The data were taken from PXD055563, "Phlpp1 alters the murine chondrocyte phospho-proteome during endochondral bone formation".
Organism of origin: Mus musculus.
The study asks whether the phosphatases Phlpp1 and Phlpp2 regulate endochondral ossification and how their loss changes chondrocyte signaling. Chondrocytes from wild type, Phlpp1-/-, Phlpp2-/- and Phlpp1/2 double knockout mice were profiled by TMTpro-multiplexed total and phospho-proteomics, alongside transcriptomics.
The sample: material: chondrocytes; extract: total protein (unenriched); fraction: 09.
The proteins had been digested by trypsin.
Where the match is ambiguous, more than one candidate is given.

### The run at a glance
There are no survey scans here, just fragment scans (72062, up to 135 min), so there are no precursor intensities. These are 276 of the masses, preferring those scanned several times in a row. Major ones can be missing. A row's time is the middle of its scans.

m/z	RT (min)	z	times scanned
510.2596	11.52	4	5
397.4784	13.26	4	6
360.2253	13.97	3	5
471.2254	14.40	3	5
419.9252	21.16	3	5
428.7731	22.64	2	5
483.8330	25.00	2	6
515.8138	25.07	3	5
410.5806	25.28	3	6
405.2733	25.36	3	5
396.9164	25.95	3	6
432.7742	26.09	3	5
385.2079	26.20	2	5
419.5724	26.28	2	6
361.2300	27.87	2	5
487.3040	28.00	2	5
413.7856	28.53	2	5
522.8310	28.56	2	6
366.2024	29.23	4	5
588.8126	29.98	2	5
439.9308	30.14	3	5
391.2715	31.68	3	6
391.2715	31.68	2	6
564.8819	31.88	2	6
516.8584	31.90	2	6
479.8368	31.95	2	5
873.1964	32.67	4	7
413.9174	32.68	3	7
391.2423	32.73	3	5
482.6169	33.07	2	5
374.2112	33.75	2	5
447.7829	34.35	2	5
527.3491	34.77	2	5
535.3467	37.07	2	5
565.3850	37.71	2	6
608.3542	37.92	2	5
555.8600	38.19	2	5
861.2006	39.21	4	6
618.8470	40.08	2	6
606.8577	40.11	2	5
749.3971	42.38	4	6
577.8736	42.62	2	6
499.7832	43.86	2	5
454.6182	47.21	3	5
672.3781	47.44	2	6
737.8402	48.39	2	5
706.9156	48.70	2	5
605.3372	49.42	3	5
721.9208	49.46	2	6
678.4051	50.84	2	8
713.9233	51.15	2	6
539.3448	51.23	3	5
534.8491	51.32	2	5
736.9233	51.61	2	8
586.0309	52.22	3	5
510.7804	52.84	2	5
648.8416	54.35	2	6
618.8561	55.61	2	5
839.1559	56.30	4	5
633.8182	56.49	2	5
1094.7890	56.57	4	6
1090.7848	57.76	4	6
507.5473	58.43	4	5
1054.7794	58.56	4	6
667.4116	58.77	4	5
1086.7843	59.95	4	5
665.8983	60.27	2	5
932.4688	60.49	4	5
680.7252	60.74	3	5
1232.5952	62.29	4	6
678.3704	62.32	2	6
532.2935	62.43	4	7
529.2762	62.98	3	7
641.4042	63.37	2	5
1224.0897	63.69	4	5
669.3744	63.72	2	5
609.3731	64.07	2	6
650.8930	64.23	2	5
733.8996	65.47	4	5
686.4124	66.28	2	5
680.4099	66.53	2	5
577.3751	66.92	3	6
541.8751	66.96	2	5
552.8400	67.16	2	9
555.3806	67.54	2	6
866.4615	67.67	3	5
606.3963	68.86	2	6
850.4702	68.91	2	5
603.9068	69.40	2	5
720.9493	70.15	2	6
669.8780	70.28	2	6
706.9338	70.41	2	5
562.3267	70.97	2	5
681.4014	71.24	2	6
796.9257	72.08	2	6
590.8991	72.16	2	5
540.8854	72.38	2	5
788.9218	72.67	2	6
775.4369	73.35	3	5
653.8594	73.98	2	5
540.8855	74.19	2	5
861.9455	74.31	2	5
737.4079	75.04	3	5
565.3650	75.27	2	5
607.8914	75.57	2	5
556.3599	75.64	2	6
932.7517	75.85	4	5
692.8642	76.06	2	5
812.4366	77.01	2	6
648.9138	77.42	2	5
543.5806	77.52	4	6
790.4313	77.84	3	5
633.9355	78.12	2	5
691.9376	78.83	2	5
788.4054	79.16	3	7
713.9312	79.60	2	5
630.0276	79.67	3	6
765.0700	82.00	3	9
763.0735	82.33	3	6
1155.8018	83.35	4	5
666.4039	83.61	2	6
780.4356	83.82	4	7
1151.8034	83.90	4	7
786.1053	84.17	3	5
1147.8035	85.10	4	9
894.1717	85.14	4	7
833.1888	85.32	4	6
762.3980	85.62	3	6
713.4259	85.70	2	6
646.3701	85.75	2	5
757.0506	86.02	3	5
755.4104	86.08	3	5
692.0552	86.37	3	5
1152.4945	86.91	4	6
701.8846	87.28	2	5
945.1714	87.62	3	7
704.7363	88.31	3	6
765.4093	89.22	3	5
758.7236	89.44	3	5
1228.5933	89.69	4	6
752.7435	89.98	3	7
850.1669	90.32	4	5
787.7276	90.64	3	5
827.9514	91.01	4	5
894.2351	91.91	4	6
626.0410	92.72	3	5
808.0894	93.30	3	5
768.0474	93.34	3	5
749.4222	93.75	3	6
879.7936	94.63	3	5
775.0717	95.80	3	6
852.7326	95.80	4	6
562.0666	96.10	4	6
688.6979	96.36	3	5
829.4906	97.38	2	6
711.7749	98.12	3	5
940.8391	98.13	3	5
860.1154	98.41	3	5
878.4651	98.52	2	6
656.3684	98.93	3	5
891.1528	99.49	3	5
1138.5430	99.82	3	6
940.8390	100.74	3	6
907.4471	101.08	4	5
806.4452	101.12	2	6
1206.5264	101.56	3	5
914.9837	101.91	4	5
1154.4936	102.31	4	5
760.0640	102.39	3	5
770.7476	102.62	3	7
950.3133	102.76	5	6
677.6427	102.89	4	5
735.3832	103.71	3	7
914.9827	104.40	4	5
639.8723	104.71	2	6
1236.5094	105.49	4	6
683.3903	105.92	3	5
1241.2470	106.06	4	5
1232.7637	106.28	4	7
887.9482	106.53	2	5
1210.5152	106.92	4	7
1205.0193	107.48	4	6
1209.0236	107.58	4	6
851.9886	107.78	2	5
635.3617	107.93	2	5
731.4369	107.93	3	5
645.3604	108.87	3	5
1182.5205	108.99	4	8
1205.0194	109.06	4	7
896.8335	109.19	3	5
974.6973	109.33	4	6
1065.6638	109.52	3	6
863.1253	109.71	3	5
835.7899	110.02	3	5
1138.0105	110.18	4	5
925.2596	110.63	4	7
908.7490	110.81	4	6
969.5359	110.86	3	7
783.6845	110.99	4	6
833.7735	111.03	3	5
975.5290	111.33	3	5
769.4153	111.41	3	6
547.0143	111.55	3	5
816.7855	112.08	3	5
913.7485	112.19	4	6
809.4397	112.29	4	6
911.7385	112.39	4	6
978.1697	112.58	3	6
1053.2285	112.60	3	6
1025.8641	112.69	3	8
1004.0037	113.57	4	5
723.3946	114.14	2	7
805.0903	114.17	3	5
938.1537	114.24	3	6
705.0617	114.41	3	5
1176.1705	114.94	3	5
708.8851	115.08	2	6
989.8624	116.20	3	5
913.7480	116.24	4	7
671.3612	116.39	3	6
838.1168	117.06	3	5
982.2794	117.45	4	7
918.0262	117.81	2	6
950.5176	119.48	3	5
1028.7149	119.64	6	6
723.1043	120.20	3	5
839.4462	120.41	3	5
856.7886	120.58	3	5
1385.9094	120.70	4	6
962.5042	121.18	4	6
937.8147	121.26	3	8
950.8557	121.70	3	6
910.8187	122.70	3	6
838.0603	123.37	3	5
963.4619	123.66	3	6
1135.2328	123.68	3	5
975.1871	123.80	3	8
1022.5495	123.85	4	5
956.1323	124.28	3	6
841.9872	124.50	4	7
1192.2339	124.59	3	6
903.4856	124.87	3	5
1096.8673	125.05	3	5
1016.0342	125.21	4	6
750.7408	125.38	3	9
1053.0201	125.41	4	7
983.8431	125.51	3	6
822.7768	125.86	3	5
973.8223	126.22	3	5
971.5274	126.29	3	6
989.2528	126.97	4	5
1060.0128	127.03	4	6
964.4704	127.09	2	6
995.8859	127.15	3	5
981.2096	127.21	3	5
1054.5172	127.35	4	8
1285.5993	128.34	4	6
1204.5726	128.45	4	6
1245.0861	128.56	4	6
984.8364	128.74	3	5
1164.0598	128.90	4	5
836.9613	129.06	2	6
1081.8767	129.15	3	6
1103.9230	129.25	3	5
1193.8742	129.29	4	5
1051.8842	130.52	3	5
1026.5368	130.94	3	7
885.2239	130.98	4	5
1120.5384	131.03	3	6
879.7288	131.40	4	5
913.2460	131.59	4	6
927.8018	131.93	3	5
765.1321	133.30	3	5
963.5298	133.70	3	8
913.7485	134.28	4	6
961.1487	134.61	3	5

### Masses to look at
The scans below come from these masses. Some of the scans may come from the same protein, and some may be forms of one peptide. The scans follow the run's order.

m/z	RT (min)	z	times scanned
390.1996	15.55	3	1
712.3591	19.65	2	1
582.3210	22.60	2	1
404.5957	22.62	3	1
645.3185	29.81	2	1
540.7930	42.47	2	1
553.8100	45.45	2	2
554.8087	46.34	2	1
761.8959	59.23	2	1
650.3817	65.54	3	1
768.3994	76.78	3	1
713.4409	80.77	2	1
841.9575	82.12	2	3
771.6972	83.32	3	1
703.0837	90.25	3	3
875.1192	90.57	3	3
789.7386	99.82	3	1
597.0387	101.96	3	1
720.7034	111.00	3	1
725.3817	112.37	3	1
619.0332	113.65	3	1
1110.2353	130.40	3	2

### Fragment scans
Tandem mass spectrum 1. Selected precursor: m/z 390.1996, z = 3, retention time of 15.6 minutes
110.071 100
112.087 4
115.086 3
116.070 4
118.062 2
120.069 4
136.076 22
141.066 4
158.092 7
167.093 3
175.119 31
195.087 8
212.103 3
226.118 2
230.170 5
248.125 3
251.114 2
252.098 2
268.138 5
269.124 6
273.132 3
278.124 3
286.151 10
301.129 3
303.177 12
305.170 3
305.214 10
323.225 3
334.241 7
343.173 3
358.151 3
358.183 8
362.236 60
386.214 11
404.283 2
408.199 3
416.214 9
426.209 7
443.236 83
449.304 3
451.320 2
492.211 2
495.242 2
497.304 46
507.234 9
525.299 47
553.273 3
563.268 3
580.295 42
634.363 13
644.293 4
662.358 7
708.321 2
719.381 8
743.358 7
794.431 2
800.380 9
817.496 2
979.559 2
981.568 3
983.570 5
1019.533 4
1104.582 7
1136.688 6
Marked peaks:
y1+ 175.12
y2+ 303.18
y4+ 507.23
y5+ 644.29
b1+ 362.24
b2+ 525.30
b3+ 662.36
b4+ 719.38
y1-NH3+ 158.09
y2-NH3+ 286.15
y3-CH4SO+ 386.21
y4-CH4SO+ 443.24
y5-CH4SO+ 580.30
y6-CH4SO+ 743.36
a1+ 334.24
a2+ 497.30
a3+ 634.36
internal-HG-CO 167.09
internal-HG 195.09
internal-YH 301.13
internal-YHG 358.15
immonium H 110.07
immonium R-NH3 112.09
immonium Y 136.08
cleaved tag 305.21
Best hit: [TMTpro]-GYHGM[Oxidation]QR [99%]

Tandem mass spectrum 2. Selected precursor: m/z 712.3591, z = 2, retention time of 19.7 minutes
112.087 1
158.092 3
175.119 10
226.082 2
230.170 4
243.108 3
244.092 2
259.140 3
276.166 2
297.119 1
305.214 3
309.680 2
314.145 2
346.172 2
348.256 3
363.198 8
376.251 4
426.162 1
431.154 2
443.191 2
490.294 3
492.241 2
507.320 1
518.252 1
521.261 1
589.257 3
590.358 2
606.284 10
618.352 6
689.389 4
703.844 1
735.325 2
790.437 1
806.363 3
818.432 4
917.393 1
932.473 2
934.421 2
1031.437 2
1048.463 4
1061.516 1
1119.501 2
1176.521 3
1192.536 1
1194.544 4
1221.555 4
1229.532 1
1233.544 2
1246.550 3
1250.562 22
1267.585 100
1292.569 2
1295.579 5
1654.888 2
Marked peaks:
y1+ 175.12
y2+ 276.17
y3+ 363.20
y4+ 492.24
y5+ 606.28
y6+ 735.33
y7+ 806.36
y8+ 934.42
y9+ 1048.46
b1+ 376.25
b2+ 490.29
b3+ 618.35
b4+ 689.39
b5+ 818.43
b6+ 932.47
b7+ 1061.52
y1-NH3+ 158.09
y2-NH3+ 259.14
y3-NH3+ 346.17
y5-NH3+ 589.26
y8-NH3+ 917.39
y9-NH3+ 1031.44
a1+ 348.26
a3+ 590.36
a5+ 790.44
prec-NH3++ 703.84
internal-NQA 314.15
internal-NQAE 443.19
immonium R-NH3 112.09
cleaved tag 305.21
Best hit: [TMTpro]-ANQAENESTR [99%]

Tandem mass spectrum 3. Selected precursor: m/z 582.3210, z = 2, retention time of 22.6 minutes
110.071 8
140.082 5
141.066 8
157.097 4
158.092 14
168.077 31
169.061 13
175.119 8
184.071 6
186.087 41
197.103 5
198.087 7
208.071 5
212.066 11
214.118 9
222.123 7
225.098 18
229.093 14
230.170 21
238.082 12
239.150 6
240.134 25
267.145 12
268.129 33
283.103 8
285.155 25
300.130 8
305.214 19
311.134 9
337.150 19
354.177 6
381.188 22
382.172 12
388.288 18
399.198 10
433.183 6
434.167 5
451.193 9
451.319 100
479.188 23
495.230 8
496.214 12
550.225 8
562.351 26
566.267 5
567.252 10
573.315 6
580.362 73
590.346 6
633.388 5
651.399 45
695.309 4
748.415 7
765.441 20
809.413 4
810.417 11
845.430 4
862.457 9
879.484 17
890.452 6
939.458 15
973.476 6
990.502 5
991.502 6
Marked peaks:
y1+ 451.32
y2+ 580.36
y3+ 651.40
y4+ 765.44
y5+ 879.48
b2+ 186.09
b3+ 285.16
b4+ 399.20
y2-H2O+ 562.35
y3-H2O+ 633.39
y4-NH3+ 748.42
y5-NH3+ 862.46
b2-H2O+ 168.08
b2-NH3+ 169.06
b3-H2O+ 267.15
b3-NH3+ 268.13
b4-H2O+ 381.19
b4-NH3+ 382.17
b5-H2O+ 495.23
b5-NH3+ 496.21
b6-H2O+ 566.27
b6-NH3+ 567.25
b7-H2O+ 695.31
a2+ 158.09
prec-H2O++ 573.32
internal-GV 157.10
internal-VN 214.12
internal-NN 229.09
internal-NNA 300.13
cleaved tag 305.21
Best hit: QGVNNAEK[TMTpro] [99%]

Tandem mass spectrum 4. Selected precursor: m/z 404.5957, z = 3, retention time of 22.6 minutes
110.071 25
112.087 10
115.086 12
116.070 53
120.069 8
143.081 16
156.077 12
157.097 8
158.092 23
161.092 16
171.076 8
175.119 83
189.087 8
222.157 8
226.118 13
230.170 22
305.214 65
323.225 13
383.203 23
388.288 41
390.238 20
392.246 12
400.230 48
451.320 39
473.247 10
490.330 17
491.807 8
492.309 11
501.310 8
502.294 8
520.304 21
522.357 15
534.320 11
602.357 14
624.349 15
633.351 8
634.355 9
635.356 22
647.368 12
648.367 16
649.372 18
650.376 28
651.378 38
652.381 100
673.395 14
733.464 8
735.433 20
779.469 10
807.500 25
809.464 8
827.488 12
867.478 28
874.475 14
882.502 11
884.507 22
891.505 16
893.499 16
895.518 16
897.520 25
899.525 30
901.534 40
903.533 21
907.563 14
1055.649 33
Marked peaks: -
Best hit: no peptide assigned

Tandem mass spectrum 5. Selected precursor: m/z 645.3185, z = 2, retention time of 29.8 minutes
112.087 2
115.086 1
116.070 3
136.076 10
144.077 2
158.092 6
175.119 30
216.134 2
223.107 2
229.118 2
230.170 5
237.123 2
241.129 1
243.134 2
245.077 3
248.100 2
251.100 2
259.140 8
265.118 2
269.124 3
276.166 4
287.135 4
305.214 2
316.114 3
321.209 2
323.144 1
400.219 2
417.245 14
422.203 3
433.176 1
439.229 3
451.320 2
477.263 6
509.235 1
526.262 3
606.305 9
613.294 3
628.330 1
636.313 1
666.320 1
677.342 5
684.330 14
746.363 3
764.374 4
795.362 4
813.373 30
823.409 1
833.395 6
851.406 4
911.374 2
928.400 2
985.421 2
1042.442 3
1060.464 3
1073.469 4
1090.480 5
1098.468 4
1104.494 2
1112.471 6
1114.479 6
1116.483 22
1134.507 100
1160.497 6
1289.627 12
Marked peaks:
y1+ 175.12
y2+ 276.17
y3+ 439.23
y4+ 526.26
y5+ 613.29
y6+ 684.33
y7+ 813.37
y8+ 928.40
b2+ 477.26
b3+ 606.31
b4+ 677.34
b5+ 764.37
b6+ 851.41
y1-NH3+ 158.09
y2-NH3+ 259.14
y3-NH3+ 422.20
y4-NH3+ 509.24
y6-H2O+ 666.32
y7-H2O+ 795.36
y8-NH3+ 911.37
b5-H2O+ 746.36
b6-H2O+ 833.40
a6+ 823.41
prec-H2O++ 636.31
prec+ 1289.63
internal-YT-CO 237.12
internal-DE 245.08
internal-YT 265.12
internal-DEA 316.11
immonium R-NH3 112.09
immonium Y 136.08
cleaved tag 305.21
Best hit: [TMTpro]-GDEASSYTR [99%]

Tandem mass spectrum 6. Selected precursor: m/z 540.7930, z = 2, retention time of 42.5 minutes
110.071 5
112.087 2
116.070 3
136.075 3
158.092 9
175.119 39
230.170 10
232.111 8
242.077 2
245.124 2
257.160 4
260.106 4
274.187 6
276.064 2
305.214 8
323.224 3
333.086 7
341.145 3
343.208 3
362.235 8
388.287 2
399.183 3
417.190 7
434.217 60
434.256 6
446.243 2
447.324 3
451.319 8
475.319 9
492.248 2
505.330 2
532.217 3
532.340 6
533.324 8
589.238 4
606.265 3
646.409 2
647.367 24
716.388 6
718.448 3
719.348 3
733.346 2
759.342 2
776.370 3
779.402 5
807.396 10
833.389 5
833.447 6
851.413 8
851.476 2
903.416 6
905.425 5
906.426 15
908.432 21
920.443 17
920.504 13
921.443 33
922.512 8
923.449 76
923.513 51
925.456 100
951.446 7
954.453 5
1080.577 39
Marked peaks:
y1+ 175.12
y2+ 274.19
y3+ 434.22
y5+ 606.27
y6+ 719.35
b1+ 362.24
b2+ 475.32
b3+ 532.34
b4+ 647.37
b5+ 807.40
y1-NH3+ 158.09
y2-NH3+ 257.16
y3-NH3+ 417.19
y4-NH3+ 532.22
y5-NH3+ 589.24
a2+ 447.32
a5+ 779.40
prec+ 1080.58
internal-GDC[Carbamidomethyl] 333.09
immonium R-NH3 112.09
cleaved tag 305.21
Best hit: [TMTpro]-GIGDC[Carbamidomethyl]VR [99%]

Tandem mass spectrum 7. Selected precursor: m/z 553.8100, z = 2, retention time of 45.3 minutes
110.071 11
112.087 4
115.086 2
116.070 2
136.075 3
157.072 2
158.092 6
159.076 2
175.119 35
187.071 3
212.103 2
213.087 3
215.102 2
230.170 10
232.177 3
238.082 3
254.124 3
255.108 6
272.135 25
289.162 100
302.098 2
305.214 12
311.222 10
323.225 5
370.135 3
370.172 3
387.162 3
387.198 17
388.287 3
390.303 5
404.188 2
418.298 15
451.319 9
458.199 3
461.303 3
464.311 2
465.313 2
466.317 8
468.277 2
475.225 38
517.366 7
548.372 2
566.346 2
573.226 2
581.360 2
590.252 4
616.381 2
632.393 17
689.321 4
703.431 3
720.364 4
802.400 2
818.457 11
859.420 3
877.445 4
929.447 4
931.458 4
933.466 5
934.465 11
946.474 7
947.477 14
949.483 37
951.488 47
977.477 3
Marked peaks:
y1+ 175.12
y2+ 289.16
y3+ 404.19
y4+ 475.23
y5+ 590.25
y6+ 689.32
b1+ 418.30
b2+ 517.37
b3+ 632.39
b4+ 703.43
b5+ 818.46
y1-NH3+ 158.09
y2-NH3+ 272.14
y3-NH3+ 387.16
y4-NH3+ 458.20
y5-NH3+ 573.23
a1+ 390.30
internal-DA-CO 159.08
internal-DA 187.07
internal-VD 215.10
internal-DAD 302.10
immonium R-NH3 112.09
cleaved tag 305.21
Best hit: [TMTpro]-LVDADNR [99%]

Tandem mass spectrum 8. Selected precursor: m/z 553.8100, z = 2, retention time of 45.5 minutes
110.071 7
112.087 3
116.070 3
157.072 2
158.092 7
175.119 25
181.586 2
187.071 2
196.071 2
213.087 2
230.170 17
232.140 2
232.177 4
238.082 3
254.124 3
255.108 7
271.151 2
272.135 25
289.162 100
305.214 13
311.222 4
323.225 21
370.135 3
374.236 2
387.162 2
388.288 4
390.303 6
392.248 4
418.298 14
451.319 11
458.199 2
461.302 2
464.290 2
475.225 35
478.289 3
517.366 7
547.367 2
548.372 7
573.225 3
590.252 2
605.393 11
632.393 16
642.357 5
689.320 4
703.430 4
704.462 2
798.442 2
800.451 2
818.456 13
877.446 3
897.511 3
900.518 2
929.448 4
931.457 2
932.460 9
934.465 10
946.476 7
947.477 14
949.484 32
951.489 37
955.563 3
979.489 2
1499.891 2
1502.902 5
The same precursor as scan 7 and at about the same time. Shared peaks include that scan's b3+, b4+, b5+, y1+, y2+, y4+, y5+ and y6+.
Marked peaks:
y1+ 175.12
y2+ 289.16
y4+ 475.23
y5+ 590.25
y6+ 689.32
b1+ 418.30
b2+ 517.37
b3+ 632.39
b4+ 703.43
b5+ 818.46
y1-NH3+ 158.09
y2-H2O+ 271.15
y2-NH3+ 272.14
y3-NH3+ 387.16
y4-NH3+ 458.20
y5-NH3+ 573.23
b5-H2O+ 800.45
a1+ 390.30
internal-DA 187.07
immonium R-NH3 112.09
cleaved tag 305.21
Best hit: [TMTpro]-LVDADNR [99%]

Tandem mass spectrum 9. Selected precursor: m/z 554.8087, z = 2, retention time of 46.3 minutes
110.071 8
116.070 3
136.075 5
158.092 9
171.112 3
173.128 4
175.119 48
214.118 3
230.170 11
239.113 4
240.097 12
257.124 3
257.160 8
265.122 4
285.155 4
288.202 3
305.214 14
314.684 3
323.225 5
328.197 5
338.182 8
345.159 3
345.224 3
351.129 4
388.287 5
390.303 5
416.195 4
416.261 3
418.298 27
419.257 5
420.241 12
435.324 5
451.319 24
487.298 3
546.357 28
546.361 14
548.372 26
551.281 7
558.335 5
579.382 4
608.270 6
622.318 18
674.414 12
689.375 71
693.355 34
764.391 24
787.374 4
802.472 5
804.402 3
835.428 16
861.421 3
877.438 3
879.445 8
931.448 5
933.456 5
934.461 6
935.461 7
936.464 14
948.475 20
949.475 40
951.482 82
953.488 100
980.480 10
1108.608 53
Marked peaks:
y1+ 175.12
y3+ 345.22
y4+ 416.26
y5+ 487.30
y6+ 558.34
y7+ 689.38
b1+ 420.24
b2+ 551.28
b3+ 622.32
b4+ 693.36
b5+ 764.39
b6+ 835.43
y1-NH3+ 158.09
y2-NH3+ 257.16
y3-NH3+ 328.20
prec+ 1108.61
internal-AAA 214.12
internal-AAAA 285.16
internal-MAAA 345.16
cleaved tag 305.21
Best hit: [TMTpro]-DMAAAAVR [99%]

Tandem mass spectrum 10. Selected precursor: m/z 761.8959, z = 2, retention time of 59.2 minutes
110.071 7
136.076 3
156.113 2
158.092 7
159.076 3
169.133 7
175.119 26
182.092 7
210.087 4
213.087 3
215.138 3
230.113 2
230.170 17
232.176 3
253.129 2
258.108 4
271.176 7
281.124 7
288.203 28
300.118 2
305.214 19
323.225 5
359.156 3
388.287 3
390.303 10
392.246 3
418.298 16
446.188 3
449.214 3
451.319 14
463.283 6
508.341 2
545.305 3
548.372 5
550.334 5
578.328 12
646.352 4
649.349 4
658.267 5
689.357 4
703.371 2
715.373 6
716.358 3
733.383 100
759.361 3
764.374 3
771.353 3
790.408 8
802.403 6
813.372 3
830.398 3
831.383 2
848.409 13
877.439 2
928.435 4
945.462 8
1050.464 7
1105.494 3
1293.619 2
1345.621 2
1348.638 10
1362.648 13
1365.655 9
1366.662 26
Marked peaks:
y1+ 175.12
y2+ 288.20
y5+ 545.31
y6+ 646.35
y7+ 733.38
y8+ 848.41
y9+ 945.46
y10+ 1105.49
b1+ 418.30
b2+ 578.33
b4+ 790.41
b5+ 877.44
y1-NH3+ 158.09
y2-NH3+ 271.18
y7-H2O+ 715.37
y7-NH3+ 716.36
y8-H2O+ 830.40
y8-NH3+ 831.38
y9-NH3+ 928.44
a1+ 390.30
a2+ 550.33
internal-TG 159.08
internal-PN[Deamidated] 213.09
internal-TGA 230.11
internal-GAE 258.11
internal-PN[Deamidated]S 300.12
internal-TGAE 359.16
cleaved tag 305.21
Best hit: [TMTpro]-LC[Carbamidomethyl]PN[Deamidated]STGAEIR [99%]

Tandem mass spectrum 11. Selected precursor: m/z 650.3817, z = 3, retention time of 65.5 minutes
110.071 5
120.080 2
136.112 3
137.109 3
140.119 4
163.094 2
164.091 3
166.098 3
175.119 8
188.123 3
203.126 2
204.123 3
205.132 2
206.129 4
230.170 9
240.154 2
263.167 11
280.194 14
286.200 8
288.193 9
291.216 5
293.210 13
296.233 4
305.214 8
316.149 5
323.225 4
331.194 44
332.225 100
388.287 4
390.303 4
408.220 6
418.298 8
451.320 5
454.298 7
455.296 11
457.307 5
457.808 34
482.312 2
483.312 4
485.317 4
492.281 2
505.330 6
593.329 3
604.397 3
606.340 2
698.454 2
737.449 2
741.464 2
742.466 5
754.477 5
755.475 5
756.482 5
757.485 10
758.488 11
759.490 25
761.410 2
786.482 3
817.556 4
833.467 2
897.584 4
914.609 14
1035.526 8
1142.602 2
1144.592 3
Marked peaks:
y1+ 175.12
y4+ 817.56
y5+ 914.61
y5++ 457.81
b1+ 418.30
b2+ 505.33
b3+ 604.40
b6+ 833.47
b8+ 1035.53
y5-NH3+ 897.58
a1+ 390.30
cleaved tag 305.21
Best hit: [TMTpro]-LSVGGDSDPPLK[TMTpro]R [99%]

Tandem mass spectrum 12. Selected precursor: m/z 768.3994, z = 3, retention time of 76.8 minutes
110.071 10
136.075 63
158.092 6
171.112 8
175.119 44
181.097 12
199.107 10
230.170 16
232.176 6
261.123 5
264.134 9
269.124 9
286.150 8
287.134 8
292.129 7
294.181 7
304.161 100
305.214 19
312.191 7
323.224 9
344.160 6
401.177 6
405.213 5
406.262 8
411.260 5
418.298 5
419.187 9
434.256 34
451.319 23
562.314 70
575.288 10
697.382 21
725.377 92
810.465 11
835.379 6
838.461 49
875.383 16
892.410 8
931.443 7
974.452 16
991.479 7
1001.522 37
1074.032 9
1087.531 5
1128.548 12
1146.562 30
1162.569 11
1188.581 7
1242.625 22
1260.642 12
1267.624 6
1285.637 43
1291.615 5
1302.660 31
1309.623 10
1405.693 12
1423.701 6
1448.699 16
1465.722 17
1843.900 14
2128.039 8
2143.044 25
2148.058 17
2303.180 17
Marked peaks:
y1+ 175.12
y2+ 304.16
y3+ 419.19
y4+ 575.29
y7+ 892.41
y8+ 991.48
y11+ 1302.66
y12+ 1465.72
b1+ 434.26
b2+ 562.31
b3+ 725.38
b4+ 838.46
b5+ 1001.52
y1-NH3+ 158.09
y2-H2O+ 286.15
y2-NH3+ 287.13
y3-H2O+ 401.18
y5-NH3++ 344.16
y7-NH3+ 875.38
y8-NH3+ 974.45
y9-NH3+ 1087.53
y10-NH3+ 1188.58
y11-NH3+ 1285.64
y12-NH3+ 1448.70
a1+ 406.26
a3+ 697.38
a4+ 810.47
prec+ 2303.18
internal-PT-CO 171.11
internal-PT-H2O 181.10
internal-PT 199.11
internal-YP 261.12
internal-QY-CO 264.13
internal-QY 292.13
internal-PTI-H2O 294.18
internal-PTI 312.19
internal-QYI 405.21
internal-PTIV 411.26
immonium Y 136.08
cleaved tag 305.21
Best hit: [TMTpro]-EQYIYPTIVSTERDER [99%]

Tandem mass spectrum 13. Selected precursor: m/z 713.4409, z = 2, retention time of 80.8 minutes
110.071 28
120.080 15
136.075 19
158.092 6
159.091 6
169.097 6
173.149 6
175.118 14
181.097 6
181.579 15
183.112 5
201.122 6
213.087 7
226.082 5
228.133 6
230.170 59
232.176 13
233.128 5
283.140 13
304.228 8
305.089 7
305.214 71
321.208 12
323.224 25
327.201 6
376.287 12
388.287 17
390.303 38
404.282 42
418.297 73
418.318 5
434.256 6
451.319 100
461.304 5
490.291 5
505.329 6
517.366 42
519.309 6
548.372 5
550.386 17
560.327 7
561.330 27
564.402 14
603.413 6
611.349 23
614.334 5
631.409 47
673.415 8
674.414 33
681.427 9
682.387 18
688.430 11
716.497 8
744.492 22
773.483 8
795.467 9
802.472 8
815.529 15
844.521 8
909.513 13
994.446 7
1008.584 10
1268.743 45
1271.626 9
Marked peaks:
y1+ 451.32
y2+ 611.35
y3+ 682.39
y4+ 795.47
y5+ 909.51
y6+ 1008.58
b1+ 418.30
b2+ 517.37
b3+ 631.41
b4+ 744.49
b5+ 815.53
a1+ 390.30
a3+ 603.41
a4+ 716.50
internal-VNL 327.20
cleaved tag 305.21
Best hit: [TMTpro]-IVNLAC[Carbamidomethyl]K[TMTpro] [99%]

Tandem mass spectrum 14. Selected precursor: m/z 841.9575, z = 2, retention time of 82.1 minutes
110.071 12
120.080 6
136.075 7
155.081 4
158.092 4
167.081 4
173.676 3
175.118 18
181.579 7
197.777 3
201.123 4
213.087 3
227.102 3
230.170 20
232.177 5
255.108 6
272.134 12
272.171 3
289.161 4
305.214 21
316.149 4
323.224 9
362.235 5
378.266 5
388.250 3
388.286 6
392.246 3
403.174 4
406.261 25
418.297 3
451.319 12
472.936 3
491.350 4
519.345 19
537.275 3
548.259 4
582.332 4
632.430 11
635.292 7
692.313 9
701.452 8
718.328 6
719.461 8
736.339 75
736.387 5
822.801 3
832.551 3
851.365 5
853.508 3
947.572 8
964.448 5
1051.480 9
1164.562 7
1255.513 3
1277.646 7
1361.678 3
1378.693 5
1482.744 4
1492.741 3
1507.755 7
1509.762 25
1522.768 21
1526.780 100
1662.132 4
Marked peaks:
y1+ 175.12
y2+ 289.16
y4+ 548.26
y5+ 635.29
y6+ 736.34
y7+ 851.37
y8+ 964.45
y9+ 1051.48
y10+ 1164.56
y11+ 1277.65
b1+ 406.26
b2+ 519.35
b3+ 632.43
b4+ 719.46
b5+ 832.55
b6+ 947.57
y1-NH3+ 158.09
y2-NH3+ 272.13
y3-NH3+ 403.17
y6-H2O+ 718.33
b4-H2O+ 701.45
a1+ 378.27
a2+ 491.35
internal-IS 201.12
internal-SLD 316.15
cleaved tag 305.21
Best hit: [TMTpro]-TIISLDTSQMNR [99%]

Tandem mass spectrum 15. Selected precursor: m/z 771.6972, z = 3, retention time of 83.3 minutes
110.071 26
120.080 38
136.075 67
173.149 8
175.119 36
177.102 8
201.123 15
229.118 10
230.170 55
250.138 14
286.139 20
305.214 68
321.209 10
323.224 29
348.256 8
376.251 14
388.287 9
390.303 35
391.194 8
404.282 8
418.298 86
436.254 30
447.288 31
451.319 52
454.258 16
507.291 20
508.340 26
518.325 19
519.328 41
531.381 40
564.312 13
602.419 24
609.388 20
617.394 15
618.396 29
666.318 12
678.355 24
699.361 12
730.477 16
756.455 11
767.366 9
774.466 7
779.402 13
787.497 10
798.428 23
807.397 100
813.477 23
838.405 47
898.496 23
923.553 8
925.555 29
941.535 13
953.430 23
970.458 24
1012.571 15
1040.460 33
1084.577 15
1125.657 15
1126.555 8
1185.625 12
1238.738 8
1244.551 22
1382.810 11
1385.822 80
Marked peaks:
y1+ 175.12
y3+ 391.19
y5+ 666.32
y6+ 767.37
y7+ 838.41
y8+ 953.43
y9+ 1040.46
y11+ 1244.55
b1+ 436.25
b2+ 507.29
b3+ 564.31
b4+ 678.36
b5+ 807.40
b6+ 970.46
b8+ 1126.56
a5+ 779.40
immonium F 120.08
immonium Y 136.08
cleaved tag 305.21
Best hit: [TMTpro]-MAGNEYVGFSN[Deamidated]ATFQSER [99%]

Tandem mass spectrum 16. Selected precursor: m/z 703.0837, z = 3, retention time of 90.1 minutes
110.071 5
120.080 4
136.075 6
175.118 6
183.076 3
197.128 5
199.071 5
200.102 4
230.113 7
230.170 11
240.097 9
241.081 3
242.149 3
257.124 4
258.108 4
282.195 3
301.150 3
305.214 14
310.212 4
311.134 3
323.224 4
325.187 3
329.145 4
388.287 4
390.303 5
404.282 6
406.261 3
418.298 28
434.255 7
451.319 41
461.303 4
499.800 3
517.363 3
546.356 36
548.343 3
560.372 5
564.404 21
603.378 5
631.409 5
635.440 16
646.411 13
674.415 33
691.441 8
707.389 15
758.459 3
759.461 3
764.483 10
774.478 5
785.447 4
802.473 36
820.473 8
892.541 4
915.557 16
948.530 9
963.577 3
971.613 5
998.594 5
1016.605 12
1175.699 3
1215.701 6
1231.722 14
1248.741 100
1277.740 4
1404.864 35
Marked peaks:
y1+ 451.32
y2+ 564.40
y3+ 635.44
y4+ 764.48
y5+ 892.54
y6+ 963.58
b1+ 418.30
b2+ 546.36
b3+ 674.42
b4+ 802.47
b5+ 915.56
b6+ 1016.61
b8+ 1215.70
b4-NH3+ 785.45
b6-H2O+ 998.59
a1+ 390.30
a4+ 774.48
internal-QA 200.10
internal-TQ 230.11
internal-QE-H2O 240.10
internal-QL 242.15
internal-QQ 257.12
internal-QE 258.11
internal-TQA 301.15
internal-AQE-H2O 311.13
internal-AQE 329.15
cleaved tag 305.21
Best hit: [TMTpro]-LQQQLTQAQEALK[TMTpro] [99%]

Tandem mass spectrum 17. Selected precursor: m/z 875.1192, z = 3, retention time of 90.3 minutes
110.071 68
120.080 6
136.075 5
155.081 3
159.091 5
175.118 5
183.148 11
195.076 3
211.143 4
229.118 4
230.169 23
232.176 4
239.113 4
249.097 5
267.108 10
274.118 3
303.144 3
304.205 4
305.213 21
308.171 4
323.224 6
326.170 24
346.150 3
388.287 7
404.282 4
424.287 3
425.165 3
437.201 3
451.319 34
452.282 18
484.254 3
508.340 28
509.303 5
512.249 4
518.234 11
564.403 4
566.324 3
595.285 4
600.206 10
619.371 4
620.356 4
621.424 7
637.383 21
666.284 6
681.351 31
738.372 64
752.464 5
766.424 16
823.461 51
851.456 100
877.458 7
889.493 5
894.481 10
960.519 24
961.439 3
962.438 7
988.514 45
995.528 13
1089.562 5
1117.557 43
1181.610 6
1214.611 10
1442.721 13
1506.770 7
Marked peaks:
y1+ 451.32
y2+ 508.34
y3+ 637.38
y4+ 766.42
y5+ 894.48
y6+ 995.53
y7+ 1181.61
y10+ 1506.77
b1+ 452.28
b2+ 509.30
b3+ 566.32
b4+ 681.35
b5+ 738.37
b6+ 851.46
b7+ 988.51
b8+ 1117.56
b9+ 1214.61
b11+ 1442.72
y3-H2O+ 619.37
y3-NH3+ 620.36
y5-NH3+ 877.46
a1+ 424.29
a6+ 823.46
a7+ 960.52
a8+ 1089.56
internal-PL-CO 183.15
internal-PL 211.14
internal-LD 229.12
internal-HE-CO 239.11
internal-HE-H2O 249.10
internal-HE 267.11
internal-GLH 308.17
internal-PLD 326.17
internal-PLDW 512.25
immonium H 110.07
immonium F 120.08
immonium W 159.09
cleaved tag 305.21
Best hit: [TMTpro]-FGGDGLHEPLDWTQEEGK[TMTpro] [90%]

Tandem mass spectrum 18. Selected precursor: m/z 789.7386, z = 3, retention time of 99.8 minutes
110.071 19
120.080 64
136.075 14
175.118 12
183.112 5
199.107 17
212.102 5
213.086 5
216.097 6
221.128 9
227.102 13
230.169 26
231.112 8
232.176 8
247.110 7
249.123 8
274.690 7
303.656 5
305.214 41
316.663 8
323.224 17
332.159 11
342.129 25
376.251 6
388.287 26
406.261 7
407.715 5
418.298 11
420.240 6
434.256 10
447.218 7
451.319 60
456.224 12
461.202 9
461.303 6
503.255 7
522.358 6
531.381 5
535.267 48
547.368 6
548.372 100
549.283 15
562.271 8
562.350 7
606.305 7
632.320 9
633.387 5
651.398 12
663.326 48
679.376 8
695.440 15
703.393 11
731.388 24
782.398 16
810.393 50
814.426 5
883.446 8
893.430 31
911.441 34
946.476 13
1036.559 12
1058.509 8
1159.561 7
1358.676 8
Marked peaks:
y1+ 451.32
y2+ 548.37
y2++ 274.69
y3+ 695.44
y6+ 1036.56
b1+ 434.26
b2+ 549.28
b3+ 606.31
b4+ 663.33
b5+ 810.39
b6+ 911.44
b7+ 1058.51
b8+ 1159.56
b6-H2O+ 893.43
a1+ 406.26
a5+ 782.40
a6+ 883.45
internal-TP 199.11
internal-FT-CO 221.13
internal-PE 227.10
internal-FT-H2O 231.11
internal-FT 249.12
internal-PED 342.13
immonium F 120.08
cleaved tag 305.21
Best hit: [TMTpro]-EDGGFTFTATPEDFPK[TMTpro] [99%]

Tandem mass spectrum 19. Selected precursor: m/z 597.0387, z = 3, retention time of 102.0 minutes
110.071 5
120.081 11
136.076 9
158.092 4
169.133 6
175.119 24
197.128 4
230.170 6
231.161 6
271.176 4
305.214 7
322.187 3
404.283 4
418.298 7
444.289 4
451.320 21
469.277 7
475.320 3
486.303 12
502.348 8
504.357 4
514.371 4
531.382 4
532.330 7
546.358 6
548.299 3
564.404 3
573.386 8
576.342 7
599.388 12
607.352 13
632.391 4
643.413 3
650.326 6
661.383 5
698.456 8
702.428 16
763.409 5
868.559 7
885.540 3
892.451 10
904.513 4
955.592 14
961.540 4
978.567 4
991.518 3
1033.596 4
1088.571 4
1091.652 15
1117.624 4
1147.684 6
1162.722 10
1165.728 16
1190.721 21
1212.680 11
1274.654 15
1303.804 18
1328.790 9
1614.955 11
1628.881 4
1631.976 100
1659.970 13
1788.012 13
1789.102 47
Marked peaks:
y1+ 175.12
y4+ 486.30
y5+ 599.39
y6+ 698.46
y8+ 868.56
y9+ 955.59
y11+ 1165.73
y12+ 1328.79
b1++ 231.16
b6+ 978.57
b7+ 1091.65
b8+ 1190.72
b9+ 1303.80
y1-NH3+ 158.09
y2-NH3+ 271.18
y4-NH3+ 469.28
b2-NH3+ 607.35
b5-NH3+ 904.51
b6-NH3+ 961.54
a8+ 1162.72
prec+ 1789.10
immonium Y 136.08
cleaved tag 305.21
Best hit: [TMTpro]-RYPLSGLVLPTLR [99%]

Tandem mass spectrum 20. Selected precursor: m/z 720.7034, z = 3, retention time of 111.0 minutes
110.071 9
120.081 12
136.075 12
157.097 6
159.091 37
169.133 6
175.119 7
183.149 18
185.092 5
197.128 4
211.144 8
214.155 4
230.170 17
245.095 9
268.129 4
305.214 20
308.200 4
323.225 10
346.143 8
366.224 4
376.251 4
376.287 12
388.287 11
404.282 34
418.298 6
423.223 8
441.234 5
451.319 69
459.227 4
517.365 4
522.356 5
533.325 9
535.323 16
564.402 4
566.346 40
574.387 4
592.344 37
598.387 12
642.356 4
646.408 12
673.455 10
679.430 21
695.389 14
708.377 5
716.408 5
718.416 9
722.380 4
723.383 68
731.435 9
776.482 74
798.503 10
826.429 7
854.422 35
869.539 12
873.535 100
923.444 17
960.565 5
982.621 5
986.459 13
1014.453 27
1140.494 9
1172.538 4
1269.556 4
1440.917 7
Marked peaks:
y1+ 451.32
y2+ 566.35
y3+ 679.43
y4+ 776.48
y5+ 873.54
y6+ 960.57
b1+ 404.28
b2+ 535.32
b3+ 592.34
b4+ 723.38
b5+ 854.42
b6+ 1014.45
b8-H2O+ 1269.56
a1+ 376.29
a4+ 695.39
a5+ 826.43
a6+ 986.46
internal-SP-CO 157.10
internal-PL-CO 183.15
internal-SP 185.09
internal-PL 211.14
internal-PPLD 423.22
immonium W 159.09
cleaved tag 305.21
Best hit: [TMTpro]-VMGMMC[Carbamidomethyl]WSPPLDK[TMTpro] [99%]

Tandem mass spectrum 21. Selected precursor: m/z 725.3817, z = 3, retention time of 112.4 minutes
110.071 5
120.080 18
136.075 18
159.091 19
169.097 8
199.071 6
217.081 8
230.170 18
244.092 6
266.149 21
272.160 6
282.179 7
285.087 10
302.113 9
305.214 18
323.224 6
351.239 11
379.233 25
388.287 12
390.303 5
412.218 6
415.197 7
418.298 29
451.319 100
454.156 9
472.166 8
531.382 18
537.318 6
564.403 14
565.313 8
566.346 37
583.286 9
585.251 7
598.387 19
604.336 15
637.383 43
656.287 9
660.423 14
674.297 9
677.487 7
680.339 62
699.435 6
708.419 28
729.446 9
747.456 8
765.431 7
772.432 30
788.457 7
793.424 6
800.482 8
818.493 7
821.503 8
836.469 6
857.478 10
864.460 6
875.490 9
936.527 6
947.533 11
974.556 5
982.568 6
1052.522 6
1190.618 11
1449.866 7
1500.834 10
Marked peaks:
y1+ 451.32
y2+ 566.35
y3+ 637.38
y4+ 708.42
y5+ 821.50
y6+ 936.53
y11+ 1500.83
b2+ 217.08
b7+ 674.30
b11+ 1052.52
b2-H2O+ 199.07
b5-H2O+ 472.17
b6-H2O+ 585.25
b7-H2O+ 656.29
internal-APP 266.15
internal-TGL 272.16
internal-LAP 282.18
internal-LAPP 379.23
internal-LWD 415.20
internal-PPALW 565.31
internal-PALWD 583.29
internal-PPALWD 680.34
immonium W 159.09
cleaved tag 305.21
Best hit: ESDTGLAPPALWDLAADK[TMTpro] [99%]

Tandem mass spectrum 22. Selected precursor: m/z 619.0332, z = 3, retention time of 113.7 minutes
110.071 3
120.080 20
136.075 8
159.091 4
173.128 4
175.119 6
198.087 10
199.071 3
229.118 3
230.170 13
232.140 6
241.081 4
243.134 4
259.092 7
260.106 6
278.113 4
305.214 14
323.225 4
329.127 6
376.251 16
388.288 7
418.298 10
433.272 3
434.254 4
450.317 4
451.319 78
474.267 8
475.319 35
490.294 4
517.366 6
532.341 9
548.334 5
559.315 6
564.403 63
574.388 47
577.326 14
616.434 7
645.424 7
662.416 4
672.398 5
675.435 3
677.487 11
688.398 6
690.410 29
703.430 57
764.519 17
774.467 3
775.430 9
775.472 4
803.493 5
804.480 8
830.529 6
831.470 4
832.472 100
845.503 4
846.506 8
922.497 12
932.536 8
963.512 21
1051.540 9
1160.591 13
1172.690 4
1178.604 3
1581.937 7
Marked peaks:
y1+ 451.32
y2+ 564.40
y3+ 677.49
y4+ 764.52
b1+ 376.25
b2+ 475.32
b3+ 574.39
b4+ 703.43
b5+ 832.47
b6+ 963.51
b8+ 1178.60
b8-H2O+ 1160.59
a4+ 675.44
a5+ 804.48
internal-VE 229.12
internal-EE-H2O 241.08
internal-EE 259.09
internal-MQ 260.11
cleaved tag 305.21
Best hit: [TMTpro]-AVVEEMQSLLK[TMTpro] [99%]
Probably co-isolated: [TMTpro]-QGSLIEFSTILEGR/3 at m/z 618.68, with y1+ 175.12, y2+ 232.14, y4+ 474.27, b2+ 490.29, b3+ 577.33, y6+ 688.40, b4+ 690.41, y7+ 775.43, b5+ 803.49, y8+ 922.50, b6+ 932.54, y9+ 1051.54

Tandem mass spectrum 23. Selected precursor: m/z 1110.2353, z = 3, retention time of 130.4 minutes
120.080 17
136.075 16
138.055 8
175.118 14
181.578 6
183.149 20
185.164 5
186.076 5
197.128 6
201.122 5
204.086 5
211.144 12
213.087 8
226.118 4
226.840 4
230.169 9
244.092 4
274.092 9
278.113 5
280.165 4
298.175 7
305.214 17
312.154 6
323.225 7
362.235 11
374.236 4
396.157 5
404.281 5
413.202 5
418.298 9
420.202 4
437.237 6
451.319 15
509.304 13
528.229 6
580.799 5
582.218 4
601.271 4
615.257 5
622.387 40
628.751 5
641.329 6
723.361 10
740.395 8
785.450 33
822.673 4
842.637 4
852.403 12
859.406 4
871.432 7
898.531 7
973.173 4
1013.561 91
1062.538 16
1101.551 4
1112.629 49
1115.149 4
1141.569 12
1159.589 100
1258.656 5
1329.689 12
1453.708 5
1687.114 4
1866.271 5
Marked peaks:
y1+ 175.12
y3+ 420.20
y6+ 723.36
y7+ 852.40
y9+ 1062.54
y10+ 1159.59
y11+ 1258.66
y12+ 1329.69
b1+ 362.24
b2+ 509.30
b3+ 622.39
b4+ 785.45
b5+ 898.53
b6+ 1013.56
b7+ 1112.63
y10-H2O+ 1141.57
internal-PI-CO 183.15
internal-VP 197.13
internal-IS 201.12
internal-PI 211.14
internal-PIS-H2O 280.17
internal-PIS 298.18
internal-DVP 312.15
internal-PISD 413.20
internal-PPLE 437.24
internal-PISDD 528.23
internal-PISDDS 615.26
internal-PPLEGF 641.33
immonium F 120.08
immonium Y 136.08
cleaved tag 305.21
Best hit: [TMTpro]-GFIYLDVPISDDSC[Carbamidomethyl]IAVPPLEGFVMNR [99%]

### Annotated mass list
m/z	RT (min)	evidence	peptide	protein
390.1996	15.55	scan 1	[TMTpro]-GYHGM[Oxidation]QR	Pus1
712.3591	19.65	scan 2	[TMTpro]-ANQAENESTR	Ncor1
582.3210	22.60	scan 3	QGVNNAEK[TMTpro]	Gls
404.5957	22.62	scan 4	unassigned	-
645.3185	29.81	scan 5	[TMTpro]-GDEASSYTR	Zc3h11a
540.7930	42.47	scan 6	[TMTpro]-GIGDC[Carbamidomethyl]VR	Slc25a1
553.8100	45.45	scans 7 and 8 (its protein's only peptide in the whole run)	[TMTpro]-LVDADNR	Eif2d (rests on one peptide)
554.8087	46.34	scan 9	[TMTpro]-DMAAAAVR	RtcA
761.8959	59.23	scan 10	[TMTpro]-LC[Carbamidomethyl]PN[Deamidated]STGAEIR	Psmc2
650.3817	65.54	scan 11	[TMTpro]-LSVGGDSDPPLK[TMTpro]R	Zc3h11a
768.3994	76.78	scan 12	[TMTpro]-EQYIYPTIVSTERDER	Pus1
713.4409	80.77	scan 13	[TMTpro]-IVNLAC[Carbamidomethyl]K[TMTpro]	Agps
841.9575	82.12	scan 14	[TMTpro]-TIISLDTSQMNR	Agps
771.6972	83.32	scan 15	[TMTpro]-MAGNEYVGFSN[Deamidated]ATFQSER	Gls
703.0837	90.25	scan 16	[TMTpro]-LQQQLTQAQEALK[TMTpro]	Tbl2
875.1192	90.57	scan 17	[TMTpro]-FGGDGLHEPLDWTQEEGK[TMTpro]	Pus1
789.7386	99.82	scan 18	[TMTpro]-EDGGFTFTATPEDFPK[TMTpro]	Tbl2
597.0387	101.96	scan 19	[TMTpro]-RYPLSGLVLPTLR	Agps
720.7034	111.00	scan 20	[TMTpro]-VMGMMC[Carbamidomethyl]WSPPLDK[TMTpro]	Gls
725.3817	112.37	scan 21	ESDTGLAPPALWDLAADK[TMTpro]	Psmc2
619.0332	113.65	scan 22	[TMTpro]-AVVEEMQSLLK[TMTpro]	Tbl2
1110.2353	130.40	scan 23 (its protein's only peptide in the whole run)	[TMTpro]-GFIYLDVPISDDSC[Carbamidomethyl]IAVPPLEGFVMNR	Fam91a1 (rests on one peptide)

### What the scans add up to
- Scans 1, 12 and 17: 3 peptides of Pseudouridylate synthase 1 homolog (Pus1, Q9WU56). These scans cover residues 92-98, 343-360 and 366-381 of its 423 residues.
- Scans 3, 15 and 20: 3 peptides of Glutaminase kidney isoform, mitochondrial (Gls, D3Z7P3). These scans cover residues 352-359, 370-387 and 500-512 of its 674 residues.
- Scans 5 and 11: 2 peptides of Zinc finger CCCH domain-containing protein 11A (Zc3h11a, Q6NZF1). These scans cover residues 288-300 and 565-573 of its 792 residues.
- Scans 10 and 21: 2 peptides of 26S proteasome regulatory subunit 7 (Psmc2, P46471). These scans cover residues 67-84 and 376-386 of its 433 residues.
- Scans 13, 14 and 19: 3 peptides of Alkyldihydroxyacetonephosphate synthase, peroxisomal (Agps, Q8C0I1). These scans cover residues 104-116, 208-214 and 241-252 of its 645 residues.
- Scans 16, 18 and 22: 3 peptides of Transducin beta-like protein 2 (Tbl2, Q9R099). These scans cover residues 166-181, 402-412 and 423-435 of its 442 residues.